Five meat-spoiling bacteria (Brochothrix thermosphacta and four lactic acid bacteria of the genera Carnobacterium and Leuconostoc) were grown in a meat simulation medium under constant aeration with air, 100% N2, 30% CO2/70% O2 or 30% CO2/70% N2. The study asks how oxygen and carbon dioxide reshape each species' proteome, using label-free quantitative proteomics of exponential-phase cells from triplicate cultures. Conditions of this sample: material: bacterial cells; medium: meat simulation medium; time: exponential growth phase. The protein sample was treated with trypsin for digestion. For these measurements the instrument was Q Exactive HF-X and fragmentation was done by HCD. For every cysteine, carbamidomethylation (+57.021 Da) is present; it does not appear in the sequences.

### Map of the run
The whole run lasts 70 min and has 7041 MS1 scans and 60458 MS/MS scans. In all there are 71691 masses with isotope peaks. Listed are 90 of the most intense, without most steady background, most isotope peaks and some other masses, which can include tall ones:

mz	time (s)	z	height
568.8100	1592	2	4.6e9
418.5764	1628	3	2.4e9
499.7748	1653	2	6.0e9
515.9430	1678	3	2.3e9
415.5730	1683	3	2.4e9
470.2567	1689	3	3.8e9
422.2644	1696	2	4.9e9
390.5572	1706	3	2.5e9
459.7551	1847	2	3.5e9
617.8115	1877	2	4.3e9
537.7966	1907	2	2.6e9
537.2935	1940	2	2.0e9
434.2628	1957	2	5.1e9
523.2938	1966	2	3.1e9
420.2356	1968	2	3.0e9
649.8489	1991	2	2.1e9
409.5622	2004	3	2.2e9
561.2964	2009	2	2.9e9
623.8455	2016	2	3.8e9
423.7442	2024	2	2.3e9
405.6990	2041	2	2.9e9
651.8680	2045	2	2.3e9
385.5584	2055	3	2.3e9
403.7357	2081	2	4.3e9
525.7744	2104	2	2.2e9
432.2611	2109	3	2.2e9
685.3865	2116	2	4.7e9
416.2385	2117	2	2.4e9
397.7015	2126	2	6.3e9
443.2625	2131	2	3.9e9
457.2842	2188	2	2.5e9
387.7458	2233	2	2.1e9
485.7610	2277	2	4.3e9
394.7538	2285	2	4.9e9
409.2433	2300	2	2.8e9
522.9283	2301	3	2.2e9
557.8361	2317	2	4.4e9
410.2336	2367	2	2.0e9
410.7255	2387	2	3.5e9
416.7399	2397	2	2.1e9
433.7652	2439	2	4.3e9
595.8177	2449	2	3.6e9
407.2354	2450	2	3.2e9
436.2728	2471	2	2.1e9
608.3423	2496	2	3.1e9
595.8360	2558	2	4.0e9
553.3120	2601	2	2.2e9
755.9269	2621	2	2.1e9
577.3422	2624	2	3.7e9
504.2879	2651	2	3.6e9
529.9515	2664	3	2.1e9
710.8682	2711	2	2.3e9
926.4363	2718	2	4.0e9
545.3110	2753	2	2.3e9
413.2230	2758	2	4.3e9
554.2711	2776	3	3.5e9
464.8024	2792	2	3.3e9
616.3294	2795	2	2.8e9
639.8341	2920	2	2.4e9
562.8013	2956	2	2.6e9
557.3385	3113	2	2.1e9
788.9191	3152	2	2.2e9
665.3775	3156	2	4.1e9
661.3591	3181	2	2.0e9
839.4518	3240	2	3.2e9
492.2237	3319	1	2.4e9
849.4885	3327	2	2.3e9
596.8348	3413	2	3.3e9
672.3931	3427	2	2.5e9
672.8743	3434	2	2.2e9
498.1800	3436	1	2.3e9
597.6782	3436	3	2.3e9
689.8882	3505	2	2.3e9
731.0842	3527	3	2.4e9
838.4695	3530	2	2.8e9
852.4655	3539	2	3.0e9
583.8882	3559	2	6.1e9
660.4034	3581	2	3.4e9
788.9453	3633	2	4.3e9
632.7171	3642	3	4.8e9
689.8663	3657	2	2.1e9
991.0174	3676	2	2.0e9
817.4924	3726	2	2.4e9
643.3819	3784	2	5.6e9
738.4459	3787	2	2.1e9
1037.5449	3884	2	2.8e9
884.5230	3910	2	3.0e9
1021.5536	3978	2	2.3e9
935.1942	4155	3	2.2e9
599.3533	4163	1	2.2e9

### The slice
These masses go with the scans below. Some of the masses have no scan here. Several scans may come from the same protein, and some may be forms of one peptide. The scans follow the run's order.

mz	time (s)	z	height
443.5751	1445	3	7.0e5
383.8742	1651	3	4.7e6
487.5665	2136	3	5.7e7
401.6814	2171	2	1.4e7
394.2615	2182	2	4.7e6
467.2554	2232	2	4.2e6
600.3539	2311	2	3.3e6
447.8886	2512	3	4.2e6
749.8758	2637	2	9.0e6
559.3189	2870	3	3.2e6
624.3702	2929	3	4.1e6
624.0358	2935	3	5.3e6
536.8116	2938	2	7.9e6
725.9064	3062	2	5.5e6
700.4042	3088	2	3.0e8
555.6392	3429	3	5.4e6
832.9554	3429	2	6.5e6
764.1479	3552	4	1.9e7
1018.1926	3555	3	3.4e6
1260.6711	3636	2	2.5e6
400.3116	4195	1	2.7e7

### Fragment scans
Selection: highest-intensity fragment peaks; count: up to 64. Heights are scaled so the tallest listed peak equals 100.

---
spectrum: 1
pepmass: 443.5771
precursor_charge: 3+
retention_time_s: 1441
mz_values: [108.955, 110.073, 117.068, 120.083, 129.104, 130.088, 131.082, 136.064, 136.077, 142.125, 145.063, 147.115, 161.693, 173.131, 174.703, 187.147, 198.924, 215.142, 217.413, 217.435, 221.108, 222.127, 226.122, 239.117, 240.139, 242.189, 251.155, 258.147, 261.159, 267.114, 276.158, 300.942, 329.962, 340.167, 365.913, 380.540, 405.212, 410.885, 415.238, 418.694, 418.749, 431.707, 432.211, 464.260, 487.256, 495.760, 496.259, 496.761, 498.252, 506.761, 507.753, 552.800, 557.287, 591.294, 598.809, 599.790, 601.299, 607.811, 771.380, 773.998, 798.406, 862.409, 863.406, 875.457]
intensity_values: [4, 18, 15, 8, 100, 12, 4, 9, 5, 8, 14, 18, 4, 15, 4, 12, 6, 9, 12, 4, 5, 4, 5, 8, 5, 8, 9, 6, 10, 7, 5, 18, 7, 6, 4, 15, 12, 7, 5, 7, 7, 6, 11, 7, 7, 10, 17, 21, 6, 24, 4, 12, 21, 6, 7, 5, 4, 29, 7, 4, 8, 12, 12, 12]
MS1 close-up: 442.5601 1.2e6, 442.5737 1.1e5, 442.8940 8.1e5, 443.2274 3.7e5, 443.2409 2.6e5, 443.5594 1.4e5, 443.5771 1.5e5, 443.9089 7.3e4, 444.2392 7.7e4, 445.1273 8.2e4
Plausible peptides:
- LTTHELDKENK isolated at M+1 [near certain, 99%]
Source protein: Maltose phosphorylase (mdxK, A0A2X0S1T0)
Peaks accounted for: 129.104 [y1-H2O+] | 607.811 [y10++] | 506.761 [y8++] | 557.287 [y9++] | 110.073 [imm H] | 147.115 [y1+] | 875.457 [y7+] | 187.147 [a2+] | 130.088 [y1-NH3+] | 261.159 [y2+] | 215.142 [b2+] | 598.809 [y10-H2O++] | 340.167 [internal-TTH] | 591.294 [b10++] | 498.252 [y8-NH3++] | 131.082 [y2++]

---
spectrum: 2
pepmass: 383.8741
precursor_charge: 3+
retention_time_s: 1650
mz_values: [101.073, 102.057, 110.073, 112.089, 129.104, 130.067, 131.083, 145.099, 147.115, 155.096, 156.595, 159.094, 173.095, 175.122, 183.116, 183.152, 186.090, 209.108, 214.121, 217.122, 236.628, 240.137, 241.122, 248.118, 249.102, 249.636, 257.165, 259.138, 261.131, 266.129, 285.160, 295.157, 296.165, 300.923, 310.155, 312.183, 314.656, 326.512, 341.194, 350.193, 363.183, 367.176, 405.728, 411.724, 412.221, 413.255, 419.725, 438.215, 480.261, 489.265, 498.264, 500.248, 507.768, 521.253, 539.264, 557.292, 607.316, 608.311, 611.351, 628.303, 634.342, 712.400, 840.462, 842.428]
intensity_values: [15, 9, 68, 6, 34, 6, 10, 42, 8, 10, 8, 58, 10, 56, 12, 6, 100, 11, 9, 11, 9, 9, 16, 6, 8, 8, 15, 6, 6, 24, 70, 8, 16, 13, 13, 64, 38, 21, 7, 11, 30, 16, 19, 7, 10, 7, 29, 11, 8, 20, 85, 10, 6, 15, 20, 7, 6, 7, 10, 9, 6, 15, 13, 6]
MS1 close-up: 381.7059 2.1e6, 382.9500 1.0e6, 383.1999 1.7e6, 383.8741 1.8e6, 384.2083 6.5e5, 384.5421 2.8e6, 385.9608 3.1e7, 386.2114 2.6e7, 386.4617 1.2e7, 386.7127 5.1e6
Plausible peptides:
- TAHQTLWHR [near certain, 99%]
Source protein: Maltose phosphorylase (mdxK, A0A2X0S1T0)
Peaks accounted for: 498.264 [y3+] | 110.073 [imm H] | 312.183 [y2+] | 159.094 [imm W] | 175.122 [y1+] | 145.099 [a2+] | 419.725 [b7++] | 266.129 [internal-HQ] | 326.512 [y7+++] | 489.265 [y7++] | 539.264 [b5+] | 367.176 [internal-HQT] | 241.122 [y3-NH3++] | 712.400 [y5+] | 521.253 [b5-H2O+] | 101.073 [imm Q] | 310.155 [b3+] | 840.462 [y6+] | 438.215 [b4+] | 209.108 [internal-AH] | 350.193 [y8+++] | 611.351 [y4+] | 173.095 [b2+] | 412.221 [y6-NH3++] | 249.636 [y3++] | 295.157 [y2-NH3+] | 156.595 [y2++] | 480.261 [y7-H2O++] | 411.724 [y6-H2O++] | 634.342 [b6-H2O+] | 261.131 [b5-H2O++] | 112.089 [imm R-NH3]

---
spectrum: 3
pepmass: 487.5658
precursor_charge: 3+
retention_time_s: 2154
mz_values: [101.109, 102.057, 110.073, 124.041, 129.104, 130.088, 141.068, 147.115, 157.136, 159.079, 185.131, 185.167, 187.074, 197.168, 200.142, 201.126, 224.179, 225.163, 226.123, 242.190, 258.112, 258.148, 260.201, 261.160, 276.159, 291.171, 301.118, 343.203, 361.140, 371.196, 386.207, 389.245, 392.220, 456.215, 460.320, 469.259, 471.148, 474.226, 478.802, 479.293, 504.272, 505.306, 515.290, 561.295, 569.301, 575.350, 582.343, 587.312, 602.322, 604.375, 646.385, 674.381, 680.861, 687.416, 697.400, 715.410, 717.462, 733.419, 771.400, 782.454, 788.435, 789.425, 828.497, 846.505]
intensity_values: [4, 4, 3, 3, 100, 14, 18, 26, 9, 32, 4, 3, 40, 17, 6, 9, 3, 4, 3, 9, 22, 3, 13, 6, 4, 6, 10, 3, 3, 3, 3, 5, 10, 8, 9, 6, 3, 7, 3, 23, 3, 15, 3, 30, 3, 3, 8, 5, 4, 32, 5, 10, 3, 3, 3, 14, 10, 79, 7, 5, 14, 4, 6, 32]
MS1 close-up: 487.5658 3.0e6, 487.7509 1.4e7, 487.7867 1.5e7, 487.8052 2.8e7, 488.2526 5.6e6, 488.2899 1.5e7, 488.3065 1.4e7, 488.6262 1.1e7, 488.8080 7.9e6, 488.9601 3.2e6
Plausible peptides: no peptide assigned

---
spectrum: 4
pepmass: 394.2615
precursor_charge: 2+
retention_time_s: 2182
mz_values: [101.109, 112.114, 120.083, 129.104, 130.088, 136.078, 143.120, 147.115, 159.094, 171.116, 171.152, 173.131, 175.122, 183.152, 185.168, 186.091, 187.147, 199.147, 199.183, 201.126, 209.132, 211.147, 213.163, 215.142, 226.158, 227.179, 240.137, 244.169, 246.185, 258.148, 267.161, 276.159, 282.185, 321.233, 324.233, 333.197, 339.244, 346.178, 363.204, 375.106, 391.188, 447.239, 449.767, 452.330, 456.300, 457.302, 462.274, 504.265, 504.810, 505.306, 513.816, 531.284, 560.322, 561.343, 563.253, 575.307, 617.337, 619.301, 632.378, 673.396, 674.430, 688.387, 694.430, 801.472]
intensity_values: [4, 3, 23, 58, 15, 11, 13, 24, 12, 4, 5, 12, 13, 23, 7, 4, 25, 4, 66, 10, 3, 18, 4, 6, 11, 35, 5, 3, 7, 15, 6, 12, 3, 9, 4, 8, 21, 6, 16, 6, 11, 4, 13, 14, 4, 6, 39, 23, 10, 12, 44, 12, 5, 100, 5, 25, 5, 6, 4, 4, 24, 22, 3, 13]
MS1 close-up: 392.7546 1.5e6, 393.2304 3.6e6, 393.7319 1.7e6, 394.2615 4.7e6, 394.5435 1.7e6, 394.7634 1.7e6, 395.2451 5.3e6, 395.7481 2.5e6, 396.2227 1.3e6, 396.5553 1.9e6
Plausible peptides:
- ILVVTSR [near certain, 98%]
Source protein: Maltose phosphorylase (mdxK, A0A2X0S1T0)
Peaks accounted for: 561.343 [y5+] | 199.183 [a2+] | 462.274 [y4+] | 227.179 [b2+] | 674.430 [y6+] | 363.204 [y3+] | 175.122 [y1+] | 346.178 [y3-NH3+]

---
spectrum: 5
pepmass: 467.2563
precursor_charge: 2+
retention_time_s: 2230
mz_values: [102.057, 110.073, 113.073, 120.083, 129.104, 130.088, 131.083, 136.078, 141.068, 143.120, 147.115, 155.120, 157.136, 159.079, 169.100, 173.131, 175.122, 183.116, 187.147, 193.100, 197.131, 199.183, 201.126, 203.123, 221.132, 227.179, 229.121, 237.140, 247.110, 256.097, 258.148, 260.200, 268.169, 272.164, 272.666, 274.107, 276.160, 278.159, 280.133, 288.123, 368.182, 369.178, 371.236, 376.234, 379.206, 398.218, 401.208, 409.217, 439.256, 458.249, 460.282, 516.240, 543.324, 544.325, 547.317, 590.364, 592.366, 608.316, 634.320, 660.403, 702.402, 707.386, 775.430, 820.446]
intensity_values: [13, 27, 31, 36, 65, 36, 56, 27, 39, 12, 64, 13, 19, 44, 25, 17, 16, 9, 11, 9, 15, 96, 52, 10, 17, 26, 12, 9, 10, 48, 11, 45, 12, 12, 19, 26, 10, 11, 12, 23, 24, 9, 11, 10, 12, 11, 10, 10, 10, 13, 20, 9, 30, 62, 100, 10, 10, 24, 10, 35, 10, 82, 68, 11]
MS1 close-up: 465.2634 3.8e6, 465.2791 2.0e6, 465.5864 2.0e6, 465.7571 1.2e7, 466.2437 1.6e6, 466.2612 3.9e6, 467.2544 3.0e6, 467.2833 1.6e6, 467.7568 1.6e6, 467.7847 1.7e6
Plausible peptides:
- GTDISAELK [near certain, 99%]
Source protein: NAD(P)-dependent oxidoreductase (CNY62_07870, A0A1D2LFG5)
Peaks accounted for: 547.317 [y5+] | 775.430 [y7+] | 129.104 [y1-H2O+] | 147.115 [y1+] | 131.083 [a2+] | 256.097 [b3-H2O+] | 260.200 [y2+] | 159.079 [b2+] | 141.068 [b2-H2O+] | 130.088 [y1-NH3+] | 660.403 [y6+] | 274.107 [b3+] | 288.123 [internal-SAE] | 460.282 [y4+] | 102.057 [imm E] | 458.249 [precursor-H2O++] | 272.164 [internal-ISA] | 371.236 [y3-H2O+] | 401.208 [internal-ISAE] | 369.178 [b4-H2O+]

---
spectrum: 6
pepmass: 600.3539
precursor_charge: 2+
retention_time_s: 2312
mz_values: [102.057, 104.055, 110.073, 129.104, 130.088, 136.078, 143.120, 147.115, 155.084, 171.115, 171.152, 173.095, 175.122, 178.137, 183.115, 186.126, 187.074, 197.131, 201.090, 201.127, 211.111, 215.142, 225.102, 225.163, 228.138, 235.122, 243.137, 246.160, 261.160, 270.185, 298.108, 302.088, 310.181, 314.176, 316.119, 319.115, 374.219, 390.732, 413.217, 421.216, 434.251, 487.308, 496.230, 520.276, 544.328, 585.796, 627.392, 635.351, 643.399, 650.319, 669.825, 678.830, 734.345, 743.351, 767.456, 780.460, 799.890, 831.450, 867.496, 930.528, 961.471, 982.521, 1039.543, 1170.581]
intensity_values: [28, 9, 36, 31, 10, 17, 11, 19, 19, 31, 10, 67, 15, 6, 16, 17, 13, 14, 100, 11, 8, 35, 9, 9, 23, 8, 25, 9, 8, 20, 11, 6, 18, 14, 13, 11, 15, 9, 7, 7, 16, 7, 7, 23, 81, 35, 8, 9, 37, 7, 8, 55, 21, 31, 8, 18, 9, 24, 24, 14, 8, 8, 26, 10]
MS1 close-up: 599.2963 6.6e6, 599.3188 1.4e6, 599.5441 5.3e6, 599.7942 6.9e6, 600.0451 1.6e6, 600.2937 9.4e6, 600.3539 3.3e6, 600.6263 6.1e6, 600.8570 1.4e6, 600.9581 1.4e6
Plausible peptides:
- VAVVGM[Oxidation]GPIVNK [very likely, 90%]
Source protein: Phosphate-binding protein (pstS, A0A1D2LUP7)
Peaks accounted for: 129.104 [y1-H2O+] | 171.115 [b2+] | 831.450 [y8+] | 270.185 [b3+] | 147.115 [y1+] | 930.528 [y9+] | 143.120 [a2+] | 130.088 [y1-NH3+] | 104.055 [imm M] | 627.392 [y6+] | 767.456 [y8-CH4SO+] | 261.160 [y2+]
Probably co-isolated: AEIEGEMGDSHVGLQAR, 3+, precursor 600.29. Ions: 175.122 [y1+] | 201.090 [b2+] | 246.160 [y2+] | 314.176 [b3+] | 374.219 [y3+] | 487.308 [y4+] | 544.328 [y5+] | 643.399 [y6+] | 780.460 [y7+] | 867.496 [y8+] | 982.521 [y9+] | 1039.543 [y10+] | 1170.581 [y11+]

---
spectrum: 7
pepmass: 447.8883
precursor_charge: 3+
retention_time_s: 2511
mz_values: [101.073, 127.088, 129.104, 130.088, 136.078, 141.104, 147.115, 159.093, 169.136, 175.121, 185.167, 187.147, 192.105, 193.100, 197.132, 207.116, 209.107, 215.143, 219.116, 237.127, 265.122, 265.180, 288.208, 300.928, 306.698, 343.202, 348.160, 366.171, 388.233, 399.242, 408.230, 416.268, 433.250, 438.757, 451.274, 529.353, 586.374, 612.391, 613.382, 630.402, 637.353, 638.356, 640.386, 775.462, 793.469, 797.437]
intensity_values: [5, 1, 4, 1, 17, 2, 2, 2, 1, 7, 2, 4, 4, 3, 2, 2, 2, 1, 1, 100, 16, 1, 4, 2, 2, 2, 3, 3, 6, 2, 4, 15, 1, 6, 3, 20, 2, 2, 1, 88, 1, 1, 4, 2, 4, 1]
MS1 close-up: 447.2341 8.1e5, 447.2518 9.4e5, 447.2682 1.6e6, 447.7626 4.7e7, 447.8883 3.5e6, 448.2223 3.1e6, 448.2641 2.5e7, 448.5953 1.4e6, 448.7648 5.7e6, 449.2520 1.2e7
Plausible peptides:
- IWAYEHMYTK [toss-up, 60%]
Source protein: Phosphate-binding protein (pstS, A0A1D2LUP7), if the peptide is right
Peaks accounted for: 136.078 [imm Y] | 348.160 [y8+++] | 147.115 [y1+] | 159.093 [imm W] | 130.088 [y1-NH3+]

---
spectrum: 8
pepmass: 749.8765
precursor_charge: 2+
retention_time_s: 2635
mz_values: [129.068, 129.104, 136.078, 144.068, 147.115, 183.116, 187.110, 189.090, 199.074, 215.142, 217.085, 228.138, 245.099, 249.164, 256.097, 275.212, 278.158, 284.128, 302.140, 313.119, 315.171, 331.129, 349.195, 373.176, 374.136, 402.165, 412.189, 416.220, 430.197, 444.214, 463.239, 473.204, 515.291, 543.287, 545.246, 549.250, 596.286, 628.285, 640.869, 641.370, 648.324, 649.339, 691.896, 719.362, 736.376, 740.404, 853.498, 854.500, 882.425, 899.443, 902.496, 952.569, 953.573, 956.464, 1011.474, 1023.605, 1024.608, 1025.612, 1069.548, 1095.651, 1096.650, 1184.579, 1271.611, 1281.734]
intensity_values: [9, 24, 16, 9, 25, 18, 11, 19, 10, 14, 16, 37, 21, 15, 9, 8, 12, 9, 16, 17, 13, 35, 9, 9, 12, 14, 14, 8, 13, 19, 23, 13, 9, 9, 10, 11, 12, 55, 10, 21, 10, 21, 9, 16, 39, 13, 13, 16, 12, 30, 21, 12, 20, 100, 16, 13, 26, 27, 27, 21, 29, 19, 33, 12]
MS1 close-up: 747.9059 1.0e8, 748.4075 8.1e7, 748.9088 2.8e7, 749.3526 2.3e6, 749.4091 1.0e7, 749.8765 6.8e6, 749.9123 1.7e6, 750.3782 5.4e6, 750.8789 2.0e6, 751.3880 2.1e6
Plausible peptides:
- GAVSDLGYSSVNAMK [near certain, 99%]
Source protein: Phosphate-binding protein (pstS, A0A1D2LUP7)
Peaks accounted for: 956.464 [y9+] | 736.376 [y7+] | 228.138 [b3+] | 1271.611 [y12+] | 899.443 [y8+] | 1069.548 [y10+] | 147.115 [y1+] | 129.104 [y1-H2O+] | 463.239 [y4+] | 649.339 [y6+] | 1184.579 [y11+] | 136.078 [imm Y] | 302.140 [internal-VSD] | 412.189 [b5-H2O+] | 315.171 [b4+] | 430.197 [b5+] | 278.158 [y2+] | 284.128 [internal-VSD-H2O] | 129.068 [b2+] | 349.195 [y3+] | 515.291 [a6+] | 543.287 [b6+] | 373.176 [internal-AVSD]
Probably co-isolated: ELPM[Oxidation]EYAVEMNR, 2+, precursor 749.35. Ions: 549.250 [y4+] | 648.324 [y5+] | 719.362 [y6+] | 882.425 [y7+] | 1011.474 [y8+]

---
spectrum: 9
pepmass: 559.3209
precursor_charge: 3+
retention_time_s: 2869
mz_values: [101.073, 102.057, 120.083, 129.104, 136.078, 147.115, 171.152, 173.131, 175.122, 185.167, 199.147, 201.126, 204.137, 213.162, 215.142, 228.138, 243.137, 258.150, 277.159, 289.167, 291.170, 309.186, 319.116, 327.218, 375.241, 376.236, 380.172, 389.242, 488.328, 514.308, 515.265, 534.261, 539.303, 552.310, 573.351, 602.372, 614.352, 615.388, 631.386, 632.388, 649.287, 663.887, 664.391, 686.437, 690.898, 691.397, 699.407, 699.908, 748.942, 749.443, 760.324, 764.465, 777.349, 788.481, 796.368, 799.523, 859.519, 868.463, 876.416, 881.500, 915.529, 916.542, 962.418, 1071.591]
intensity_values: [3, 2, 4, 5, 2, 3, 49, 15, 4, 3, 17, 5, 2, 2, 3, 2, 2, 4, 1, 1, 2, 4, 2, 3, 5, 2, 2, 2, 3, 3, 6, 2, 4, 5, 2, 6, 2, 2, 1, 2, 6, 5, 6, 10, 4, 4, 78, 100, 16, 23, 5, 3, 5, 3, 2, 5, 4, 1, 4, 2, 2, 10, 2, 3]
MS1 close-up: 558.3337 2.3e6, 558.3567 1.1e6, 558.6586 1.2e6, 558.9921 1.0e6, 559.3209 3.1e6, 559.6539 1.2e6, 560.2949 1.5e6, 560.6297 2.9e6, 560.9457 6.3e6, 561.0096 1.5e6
Plausible peptides:
- M[Oxidation]KLILAIVQDQDSGK isolated at M+1 [very likely, 90%]
Source protein: Signal transduction receptor, cyclic di-AMP binding (darA, A0A1D2KF89)
Peaks accounted for: 686.437 [b6+] | 649.287 [y6+] | 777.349 [y7+] | 799.523 [b7+] | 760.324 [y7-NH3+] | 129.104 [y1-H2O+] | 876.416 [y8+] | 691.397 [y13-H2O++] | 101.073 [imm Q] | 147.115 [y1+] | 291.170 [y3+] | 204.137 [y2+] | 534.261 [y5+] | 380.172 [y7-H2O++]

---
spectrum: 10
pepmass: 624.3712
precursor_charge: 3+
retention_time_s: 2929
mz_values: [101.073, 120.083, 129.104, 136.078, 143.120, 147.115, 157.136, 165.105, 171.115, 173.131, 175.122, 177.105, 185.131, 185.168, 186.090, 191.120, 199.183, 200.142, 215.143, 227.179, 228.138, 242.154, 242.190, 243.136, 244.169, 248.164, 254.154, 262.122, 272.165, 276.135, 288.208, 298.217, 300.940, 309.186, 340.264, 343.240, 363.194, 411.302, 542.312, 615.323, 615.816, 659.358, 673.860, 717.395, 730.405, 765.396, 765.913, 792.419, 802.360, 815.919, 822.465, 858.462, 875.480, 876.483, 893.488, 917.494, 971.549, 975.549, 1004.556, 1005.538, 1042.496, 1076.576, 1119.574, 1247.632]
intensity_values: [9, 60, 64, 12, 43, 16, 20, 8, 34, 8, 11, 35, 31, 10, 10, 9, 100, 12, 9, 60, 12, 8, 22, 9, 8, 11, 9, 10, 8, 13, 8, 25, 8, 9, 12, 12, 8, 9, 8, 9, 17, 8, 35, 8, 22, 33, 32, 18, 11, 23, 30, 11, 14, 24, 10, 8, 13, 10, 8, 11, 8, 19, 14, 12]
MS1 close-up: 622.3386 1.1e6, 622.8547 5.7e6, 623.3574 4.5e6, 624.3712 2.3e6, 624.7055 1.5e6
Plausible peptides:
- LILAIVQDQDSGKLQTK isolated at M+1 [near certain, 99%]
Source protein: Signal transduction receptor, cyclic di-AMP binding (darA, A0A1D2KF89)
Peaks accounted for: 199.183 [a2+] | 129.104 [y1-H2O+] | 227.179 [b2+] | 673.860 [y12++] | 822.465 [y15++] | 298.217 [internal-ILA] | 876.483 [y8+] | 730.405 [y13++] | 615.816 [y11-NH3++] | 147.115 [y1+] | 1119.574 [y10+] | 1247.632 [y11+] | 340.264 [b3+] | 248.164 [y2+] | 101.073 [imm Q] | 411.302 [b4+] | 615.323 [y11-H2O++] | 1004.556 [y9+]

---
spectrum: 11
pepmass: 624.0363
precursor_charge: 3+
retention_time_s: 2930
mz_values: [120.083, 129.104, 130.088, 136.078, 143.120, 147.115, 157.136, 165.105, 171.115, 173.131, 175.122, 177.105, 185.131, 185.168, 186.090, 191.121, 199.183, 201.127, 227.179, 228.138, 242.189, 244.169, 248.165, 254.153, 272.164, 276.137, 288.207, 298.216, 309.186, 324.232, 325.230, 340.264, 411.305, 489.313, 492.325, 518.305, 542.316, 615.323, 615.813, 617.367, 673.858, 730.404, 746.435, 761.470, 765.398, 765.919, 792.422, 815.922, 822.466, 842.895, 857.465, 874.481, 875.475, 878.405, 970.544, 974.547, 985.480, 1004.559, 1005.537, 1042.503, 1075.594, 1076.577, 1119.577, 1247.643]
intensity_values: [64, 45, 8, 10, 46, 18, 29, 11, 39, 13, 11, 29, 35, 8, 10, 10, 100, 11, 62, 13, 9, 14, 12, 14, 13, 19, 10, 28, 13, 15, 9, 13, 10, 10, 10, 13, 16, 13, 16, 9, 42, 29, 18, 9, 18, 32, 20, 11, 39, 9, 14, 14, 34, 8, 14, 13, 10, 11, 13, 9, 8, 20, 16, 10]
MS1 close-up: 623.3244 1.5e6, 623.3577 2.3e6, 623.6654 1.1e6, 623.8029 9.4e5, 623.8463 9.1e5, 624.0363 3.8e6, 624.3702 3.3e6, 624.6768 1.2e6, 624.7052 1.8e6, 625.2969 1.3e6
Plausible peptides:
- LILAIVQDQDSGKLQTK [near certain, 99%]
Source protein: Signal transduction receptor, cyclic di-AMP binding (darA, A0A1D2KF89)
Peaks accounted for: 199.183 [a2+] | 227.179 [b2+] | 129.104 [y1-H2O+] | 673.858 [y12++] | 822.466 [y15++] | 765.919 [y14++] | 730.404 [y13++] | 298.216 [internal-ILA] | 147.115 [y1+] | 615.813 [y11-NH3++] | 1119.577 [y10+] | 615.323 [y11-H2O++] | 340.264 [b3+] | 248.165 [y2+] | 1004.559 [y9+] | 1247.643 [y11+] | 411.305 [b4+] | 489.313 [y4+] | 761.470 [y7+] | 130.088 [y1-NH3+]
Probably co-isolated: GLTVEQVTELR, 2+, precursor 622.85. Ions: 171.115 [b2+] | 175.122 [y1+] | 272.164 [b3+] | 288.207 [y2+] | 518.305 [y4+] | 617.367 [y5+] | 874.481 [y7+]

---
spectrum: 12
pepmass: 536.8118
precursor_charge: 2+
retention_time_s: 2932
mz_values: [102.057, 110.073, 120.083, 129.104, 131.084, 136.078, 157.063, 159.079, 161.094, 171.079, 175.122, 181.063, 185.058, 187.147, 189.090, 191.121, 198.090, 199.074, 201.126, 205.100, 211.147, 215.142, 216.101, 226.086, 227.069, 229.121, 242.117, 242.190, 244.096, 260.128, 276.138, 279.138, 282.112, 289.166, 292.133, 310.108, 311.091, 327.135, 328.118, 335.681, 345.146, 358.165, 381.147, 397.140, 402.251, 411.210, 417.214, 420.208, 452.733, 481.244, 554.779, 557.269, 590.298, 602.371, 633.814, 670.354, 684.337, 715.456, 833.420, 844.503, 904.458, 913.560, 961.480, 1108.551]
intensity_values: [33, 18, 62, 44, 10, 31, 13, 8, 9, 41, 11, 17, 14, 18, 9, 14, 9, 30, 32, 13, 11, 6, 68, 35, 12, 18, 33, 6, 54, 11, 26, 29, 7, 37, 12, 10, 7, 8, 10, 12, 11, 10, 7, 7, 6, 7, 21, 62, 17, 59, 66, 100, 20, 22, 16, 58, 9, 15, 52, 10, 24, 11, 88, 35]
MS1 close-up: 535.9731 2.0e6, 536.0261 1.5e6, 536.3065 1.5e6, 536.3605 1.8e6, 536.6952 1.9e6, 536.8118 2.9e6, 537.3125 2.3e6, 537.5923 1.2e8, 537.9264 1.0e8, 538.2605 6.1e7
Plausible peptides:
- DLEITVINR [very likely, 90%]
Source protein: Phosphate-binding protein (pstS, A0A1D2LUP7)
Peaks accounted for: 289.166 [y2+] | 102.057 [imm E] | 201.126 [a2+] | 602.371 [y5+] | 229.121 [b2+] | 715.456 [y6+] | 175.122 [y1+] | 358.165 [b3+] | 844.503 [y7+] | 402.251 [y3+]
Probably co-isolated: NETSAFGAYLHMGGR, 3+, precursor 537.59. Ions: 244.096 [b2+] | 345.146 [b3+] | 420.208 [y4+] | 557.269 [y5+] | 670.354 [y6+] | 833.420 [y7+] | 904.458 [y8+] | 961.480 [y9+] | 1108.551 [y10+]

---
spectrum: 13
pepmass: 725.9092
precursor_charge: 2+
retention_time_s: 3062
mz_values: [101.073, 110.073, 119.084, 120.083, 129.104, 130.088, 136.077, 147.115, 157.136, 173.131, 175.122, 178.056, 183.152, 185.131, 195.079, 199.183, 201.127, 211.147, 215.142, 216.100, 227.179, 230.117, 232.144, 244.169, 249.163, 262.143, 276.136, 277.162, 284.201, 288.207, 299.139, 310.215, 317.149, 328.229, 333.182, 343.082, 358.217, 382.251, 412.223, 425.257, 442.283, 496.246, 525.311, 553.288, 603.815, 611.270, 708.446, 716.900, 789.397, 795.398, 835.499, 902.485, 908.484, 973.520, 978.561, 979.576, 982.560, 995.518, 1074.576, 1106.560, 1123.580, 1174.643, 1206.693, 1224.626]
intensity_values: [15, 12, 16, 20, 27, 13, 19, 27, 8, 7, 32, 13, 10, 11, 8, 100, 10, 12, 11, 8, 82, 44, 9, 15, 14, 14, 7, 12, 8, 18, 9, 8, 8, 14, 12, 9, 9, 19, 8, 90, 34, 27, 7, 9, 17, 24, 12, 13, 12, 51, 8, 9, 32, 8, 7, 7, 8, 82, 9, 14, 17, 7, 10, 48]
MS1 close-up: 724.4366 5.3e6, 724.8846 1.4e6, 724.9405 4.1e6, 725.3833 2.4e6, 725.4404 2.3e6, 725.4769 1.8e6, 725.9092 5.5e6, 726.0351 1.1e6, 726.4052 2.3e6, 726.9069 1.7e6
Plausible peptides:
- LLTQSLALDYADK [very likely, 90%]
Source protein: NAD(P)-dependent oxidoreductase (CNY62_07870, A0A1D2LFG5)
Peaks accounted for: 199.183 [a2+] | 995.518 [y9+] | 227.179 [b2+] | 795.398 [y7+] | 1224.626 [y11+] | 230.117 [internal-TQ] | 908.484 [y8+] | 129.104 [y1-H2O+] | 496.246 [y4+] | 147.115 [y1+] | 611.270 [y5+] | 136.077 [imm Y] | 1123.580 [y10+] | 603.815 [y11-H2O++] | 101.073 [imm Q] | 328.229 [b3+] | 262.143 [y2+] | 1106.560 [y10-NH3+] | 716.900 [precursor-H2O++] | 130.088 [y1-NH3+] | 333.182 [y3+] | 185.131 [internal-LA] | 215.142 [internal-LT] | 201.127 [internal-SL] | 553.288 [y10-H2O++] | 299.139 [internal-TQS-H2O] | 157.136 [internal-LA-CO] | 317.149 [internal-TQS] | 310.215 [b3-H2O+] | 216.100 [internal-QS] | 525.311 [b5-H2O+] | 173.131 [internal-SL-CO]

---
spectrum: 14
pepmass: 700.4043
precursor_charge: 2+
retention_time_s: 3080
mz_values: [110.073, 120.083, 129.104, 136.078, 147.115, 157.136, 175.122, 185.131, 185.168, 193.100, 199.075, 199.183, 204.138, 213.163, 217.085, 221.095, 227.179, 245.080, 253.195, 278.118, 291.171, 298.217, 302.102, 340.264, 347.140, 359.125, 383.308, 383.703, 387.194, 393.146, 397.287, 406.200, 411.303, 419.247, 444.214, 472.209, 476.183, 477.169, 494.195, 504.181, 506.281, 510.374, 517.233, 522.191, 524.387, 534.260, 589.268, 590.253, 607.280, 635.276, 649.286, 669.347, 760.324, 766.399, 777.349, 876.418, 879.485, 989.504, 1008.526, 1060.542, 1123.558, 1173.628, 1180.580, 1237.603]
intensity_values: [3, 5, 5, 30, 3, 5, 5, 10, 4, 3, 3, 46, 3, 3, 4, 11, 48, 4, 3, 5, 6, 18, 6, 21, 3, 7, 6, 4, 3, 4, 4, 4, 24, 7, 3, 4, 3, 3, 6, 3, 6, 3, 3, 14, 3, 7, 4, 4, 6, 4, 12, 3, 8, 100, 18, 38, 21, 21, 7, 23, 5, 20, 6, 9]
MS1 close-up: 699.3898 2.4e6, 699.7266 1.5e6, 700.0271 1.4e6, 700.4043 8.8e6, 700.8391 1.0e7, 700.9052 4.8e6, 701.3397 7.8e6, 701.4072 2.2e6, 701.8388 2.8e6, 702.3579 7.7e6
Against scan 11, this peptide measures about 470.29 Da lighter. Recurring here: scan 11's b2+, b3+, b4+ and y1+. Shifted by that mass: that scan's y7+ to 291.171 (y3+ here), y9+ to 534.260 (y5+ here), y10+ to 649.286 (y6+ here), y11+ to 777.349 (y7+ here).
Plausible peptides:
- LILAIVQDQDSGK [near certain, 99%]
Source protein: Signal transduction receptor, cyclic di-AMP binding (darA, A0A1D2KF89)
Peaks accounted for: 227.179 [b2+] | 199.183 [a2+] | 876.418 [y8+] | 411.303 [b4+] | 1060.542 [y10+] | 340.264 [b3+] | 989.504 [y9+] | 1173.628 [y11+] | 298.217 [internal-ILA] | 777.349 [y7+] | 649.286 [y6+] | 185.131 [internal-LA] | 760.324 [y7-NH3+] | 534.260 [y5+] | 359.125 [internal-DQD] | 383.308 [a4+] | 291.171 [y3+] | 129.104 [y1-H2O+] | 157.136 [internal-LA-CO] | 406.200 [y4+] | 397.287 [internal-LAIV] | 185.168 [internal-IV-CO] | 204.138 [y2+] | 524.387 [b5+] | 147.115 [y1+] | 517.233 [y5-NH3+] | 213.163 [internal-IV]

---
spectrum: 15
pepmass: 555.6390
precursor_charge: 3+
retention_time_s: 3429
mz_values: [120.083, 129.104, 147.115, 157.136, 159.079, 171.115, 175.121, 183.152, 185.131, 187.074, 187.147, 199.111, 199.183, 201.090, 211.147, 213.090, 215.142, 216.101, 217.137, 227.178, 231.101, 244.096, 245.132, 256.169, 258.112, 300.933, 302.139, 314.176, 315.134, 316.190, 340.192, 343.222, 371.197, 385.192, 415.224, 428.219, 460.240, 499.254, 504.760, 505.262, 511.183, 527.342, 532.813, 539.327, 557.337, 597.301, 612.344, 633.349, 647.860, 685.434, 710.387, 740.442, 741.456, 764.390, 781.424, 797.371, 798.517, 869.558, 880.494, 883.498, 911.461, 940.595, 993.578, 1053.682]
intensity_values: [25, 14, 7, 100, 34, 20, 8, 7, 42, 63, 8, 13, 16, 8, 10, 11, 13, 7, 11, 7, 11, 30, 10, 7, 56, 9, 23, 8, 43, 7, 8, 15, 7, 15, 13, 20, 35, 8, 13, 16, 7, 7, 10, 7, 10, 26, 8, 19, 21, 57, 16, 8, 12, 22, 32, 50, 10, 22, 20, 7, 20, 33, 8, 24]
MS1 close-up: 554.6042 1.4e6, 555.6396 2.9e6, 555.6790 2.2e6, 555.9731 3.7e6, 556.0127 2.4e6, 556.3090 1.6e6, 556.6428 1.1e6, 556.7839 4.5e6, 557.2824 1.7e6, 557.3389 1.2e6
Plausible peptides:
- DAAITEALVALHPMGR [near certain, 99%]
Source protein: NAD(P)-dependent oxidoreductase (CNY62_07870, A0A1D2LFG5)
Peaks accounted for: 187.074 [b2+] | 258.112 [b3+] | 460.240 [y4+] | 159.079 [a2+] | 781.424 [y7+] | 597.301 [y5+] | 302.139 [internal-TEA] | 647.860 [y12++] | 880.494 [y8+] | 710.387 [y6+] | 415.224 [internal-AITE] | 532.813 [y10++] | 314.176 [internal-EAL] | 993.578 [y9+] | 175.121 [y1+] | 371.197 [b4+] | 256.169 [internal-AAI]
Probably co-isolated: ALNEAIIAALPELAKK, 3+, precursor 555.68. Ions: 147.115 [y1+] | 185.131 [b2+] | 428.219 [b4+] | 612.344 [b6+] | 685.434 [y6+] | 798.517 [y7+] | 869.558 [y8+] | 940.595 [y9+] | 1053.682 [y10+]

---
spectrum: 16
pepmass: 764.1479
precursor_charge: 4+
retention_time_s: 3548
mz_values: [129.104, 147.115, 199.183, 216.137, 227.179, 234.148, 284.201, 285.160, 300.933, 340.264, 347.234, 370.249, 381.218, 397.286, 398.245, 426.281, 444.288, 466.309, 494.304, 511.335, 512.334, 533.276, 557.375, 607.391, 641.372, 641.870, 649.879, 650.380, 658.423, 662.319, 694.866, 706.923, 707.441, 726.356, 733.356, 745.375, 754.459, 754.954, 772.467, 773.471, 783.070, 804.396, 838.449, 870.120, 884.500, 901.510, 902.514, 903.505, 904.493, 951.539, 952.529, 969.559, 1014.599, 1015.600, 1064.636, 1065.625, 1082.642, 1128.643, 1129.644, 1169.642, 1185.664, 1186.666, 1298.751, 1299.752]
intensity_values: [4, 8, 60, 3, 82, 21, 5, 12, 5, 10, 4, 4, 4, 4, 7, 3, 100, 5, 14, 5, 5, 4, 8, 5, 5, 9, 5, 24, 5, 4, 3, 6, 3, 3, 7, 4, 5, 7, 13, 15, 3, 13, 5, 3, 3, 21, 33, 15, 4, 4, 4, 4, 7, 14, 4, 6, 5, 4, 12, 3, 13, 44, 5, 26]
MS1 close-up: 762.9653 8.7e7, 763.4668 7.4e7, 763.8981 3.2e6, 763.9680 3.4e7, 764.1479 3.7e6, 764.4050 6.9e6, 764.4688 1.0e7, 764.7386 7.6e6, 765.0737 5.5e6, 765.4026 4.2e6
Plausible peptides:
- AGNTTFIIGTEDEKVDDVLEIIKENCK isolated at M+2 [toss-up, 40%]
Source protein: Signal transduction receptor, cyclic di-AMP binding (darA, A0A1D2KF89), if the peptide is right
Peaks accounted for: 1129.644 [y9-H2O+ 13C] | 147.115 [y1+] | 1128.643 [y9-H2O+] | 129.104 [y1-H2O+] | 904.493 [y7+] | 745.375 [y19+++] | 783.070 [y20+++] | 726.356 [y18+++]

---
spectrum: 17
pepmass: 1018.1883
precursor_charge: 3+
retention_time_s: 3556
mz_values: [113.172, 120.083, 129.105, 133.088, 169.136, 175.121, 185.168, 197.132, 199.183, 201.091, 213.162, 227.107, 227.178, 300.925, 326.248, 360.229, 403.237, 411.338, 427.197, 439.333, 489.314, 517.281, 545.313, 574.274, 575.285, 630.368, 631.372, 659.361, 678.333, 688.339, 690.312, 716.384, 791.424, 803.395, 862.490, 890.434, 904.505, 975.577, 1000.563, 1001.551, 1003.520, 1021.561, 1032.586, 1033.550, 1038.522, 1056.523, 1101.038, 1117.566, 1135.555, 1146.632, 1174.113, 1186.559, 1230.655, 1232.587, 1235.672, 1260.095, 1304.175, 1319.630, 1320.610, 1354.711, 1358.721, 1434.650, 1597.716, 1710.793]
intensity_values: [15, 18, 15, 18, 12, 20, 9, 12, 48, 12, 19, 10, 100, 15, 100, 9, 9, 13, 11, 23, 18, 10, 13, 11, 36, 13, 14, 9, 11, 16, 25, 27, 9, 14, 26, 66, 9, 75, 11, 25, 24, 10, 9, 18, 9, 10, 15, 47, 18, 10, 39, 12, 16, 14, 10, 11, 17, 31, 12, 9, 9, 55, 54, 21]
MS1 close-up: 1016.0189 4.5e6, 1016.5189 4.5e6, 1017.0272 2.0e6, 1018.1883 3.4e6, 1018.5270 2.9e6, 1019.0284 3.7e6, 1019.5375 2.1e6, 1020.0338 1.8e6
Plausible peptides:
- AGNTTFIIGTEDEKVDDVLEIIKENCK isolated at M+1 [very likely, 85%]
Source protein: Signal transduction receptor, cyclic di-AMP binding (darA, A0A1D2KF89)
Peaks accounted for: 1117.566 [y19++] | 1174.113 [y20++] | 120.083 [imm F] | 1033.550 [y8+] | 1304.175 [y22++] | 688.339 [b7-NH3+] | 1230.655 [y21++] | 129.105 [y1-H2O+] | 678.333 [y5+] | 574.274 [b6-H2O+] | 427.197 [b5-H2O+] | 517.281 [y8++] | 1146.632 [y9+] | 791.424 [y6+] | 904.505 [y7+] | 1354.711 [y23++] | 1038.522 [y17++]

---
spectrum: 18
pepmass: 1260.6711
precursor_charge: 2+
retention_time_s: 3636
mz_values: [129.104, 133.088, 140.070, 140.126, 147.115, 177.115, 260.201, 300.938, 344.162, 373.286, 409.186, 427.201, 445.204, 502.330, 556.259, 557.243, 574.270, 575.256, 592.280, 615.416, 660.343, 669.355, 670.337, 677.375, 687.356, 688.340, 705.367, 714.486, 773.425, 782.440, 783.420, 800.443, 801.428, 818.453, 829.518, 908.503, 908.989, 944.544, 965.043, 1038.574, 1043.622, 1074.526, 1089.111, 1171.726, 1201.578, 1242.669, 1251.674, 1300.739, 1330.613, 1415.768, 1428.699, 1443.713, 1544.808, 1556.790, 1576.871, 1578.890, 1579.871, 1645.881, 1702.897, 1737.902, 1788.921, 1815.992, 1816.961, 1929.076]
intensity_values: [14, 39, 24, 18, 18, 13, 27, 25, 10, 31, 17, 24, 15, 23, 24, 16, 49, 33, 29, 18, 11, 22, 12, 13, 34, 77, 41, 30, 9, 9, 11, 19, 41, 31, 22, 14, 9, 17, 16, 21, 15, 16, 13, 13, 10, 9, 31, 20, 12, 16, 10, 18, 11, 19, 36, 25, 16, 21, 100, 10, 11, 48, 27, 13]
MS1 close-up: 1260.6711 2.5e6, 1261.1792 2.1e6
Plausible peptides:
- AGNTTFIIGTEDEKVDDVLEIIK [near certain, 99%]
Source protein: Signal transduction receptor, cyclic di-AMP binding (darA, A0A1D2KF89)
Peaks accounted for: 1702.897 [y15+] | 688.340 [b7-NH3+] | 574.270 [b6-H2O+] | 1815.992 [y16+] | 705.367 [b7+] | 801.428 [b8-NH3+] | 687.356 [b7-H2O+] | 575.256 [b6-NH3+] | 818.453 [b8+] | 1251.674 [precursor-H2O++] | 373.286 [y3+] | 714.486 [y6+] | 592.280 [b6+] | 260.201 [y2+] | 427.201 [b5-H2O+] | 502.330 [y4+] | 829.518 [y7+] | 1645.881 [y14+] | 1038.574 [y18++] | 800.443 [b8-H2O+] | 147.115 [y1+] | 615.416 [y5+] | 944.544 [y8+] | 965.043 [y17++] | 1074.526 [b20++] | 1043.622 [y9+] | 129.104 [y1-H2O+] | 908.503 [y16++] | 1929.076 [y17+] | 677.375 [a7+] | 344.162 [b4+]

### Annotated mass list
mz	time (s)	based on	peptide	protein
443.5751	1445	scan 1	LTTHELDKENK isolated at M+1	mdxK
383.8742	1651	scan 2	TAHQTLWHR	mdxK
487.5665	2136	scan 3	unlabelled	-
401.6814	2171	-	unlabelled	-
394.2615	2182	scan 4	ILVVTSR	mdxK
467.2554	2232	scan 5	GTDISAELK	NAD(P)-dependent oxidoreductase (A0A1D2LFG5)
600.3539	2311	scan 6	VAVVGM[Oxidation]GPIVNK	pstS
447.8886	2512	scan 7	IWAYEHMYTK (uncertain)	pstS, if the peptide is right
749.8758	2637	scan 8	GAVSDLGYSSVNAMK	pstS
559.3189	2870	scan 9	M[Oxidation]KLILAIVQDQDSGK isolated at M+1	darA
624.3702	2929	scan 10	LILAIVQDQDSGKLQTK isolated at M+1	darA
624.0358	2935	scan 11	LILAIVQDQDSGKLQTK	darA
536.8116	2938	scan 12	DLEITVINR	pstS
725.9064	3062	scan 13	LLTQSLALDYADK	NAD(P)-dependent oxidoreductase (A0A1D2LFG5)
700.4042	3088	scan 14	LILAIVQDQDSGK	darA
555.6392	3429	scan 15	DAAITEALVALHPMGR	NAD(P)-dependent oxidoreductase (A0A1D2LFG5)
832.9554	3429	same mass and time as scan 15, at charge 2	DAAITEALVALHPMGR	NAD(P)-dependent oxidoreductase (A0A1D2LFG5)
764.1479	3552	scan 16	AGNTTFIIGTEDEKVDDVLEIIKENCK isolated at M+2 (only a guess)	darA, if the peptide is right
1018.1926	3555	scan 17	AGNTTFIIGTEDEKVDDVLEIIKENCK isolated at M+1	darA
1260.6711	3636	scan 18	AGNTTFIIGTEDEKVDDVLEIIK	darA
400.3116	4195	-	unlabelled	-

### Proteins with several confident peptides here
- Scans 1, 2 and 4: 3 peptides of Maltose phosphorylase (mdxK, A0A2X0S1T0). These scans cover residues 13-23, 260-266 and 295-303 of its 757 residues.
- Scans 5, 13 and 15: 3 peptides of NAD(P)-dependent oxidoreductase (CNY62_07870, A0A1D2LFG5). These scans cover residues 41-49, 163-175 and 196-211 of its 247 residues.
- Scans 6, 8 and 12: 3 peptides of Phosphate-binding protein (pstS, A0A1D2LUP7). These scans cover residues 113-124, 154-162 and 270-284 of its 296 residues. Scan 7 may belong here too.
- Scans 9, 10, 11, 14, 17 and 18: 5 peptides of Signal transduction receptor, cyclic di-AMP binding (darA, A0A1D2KF89). These scans cover residues 1-19 and 39-65 of its 109 residues. Scan 16 may belong here too.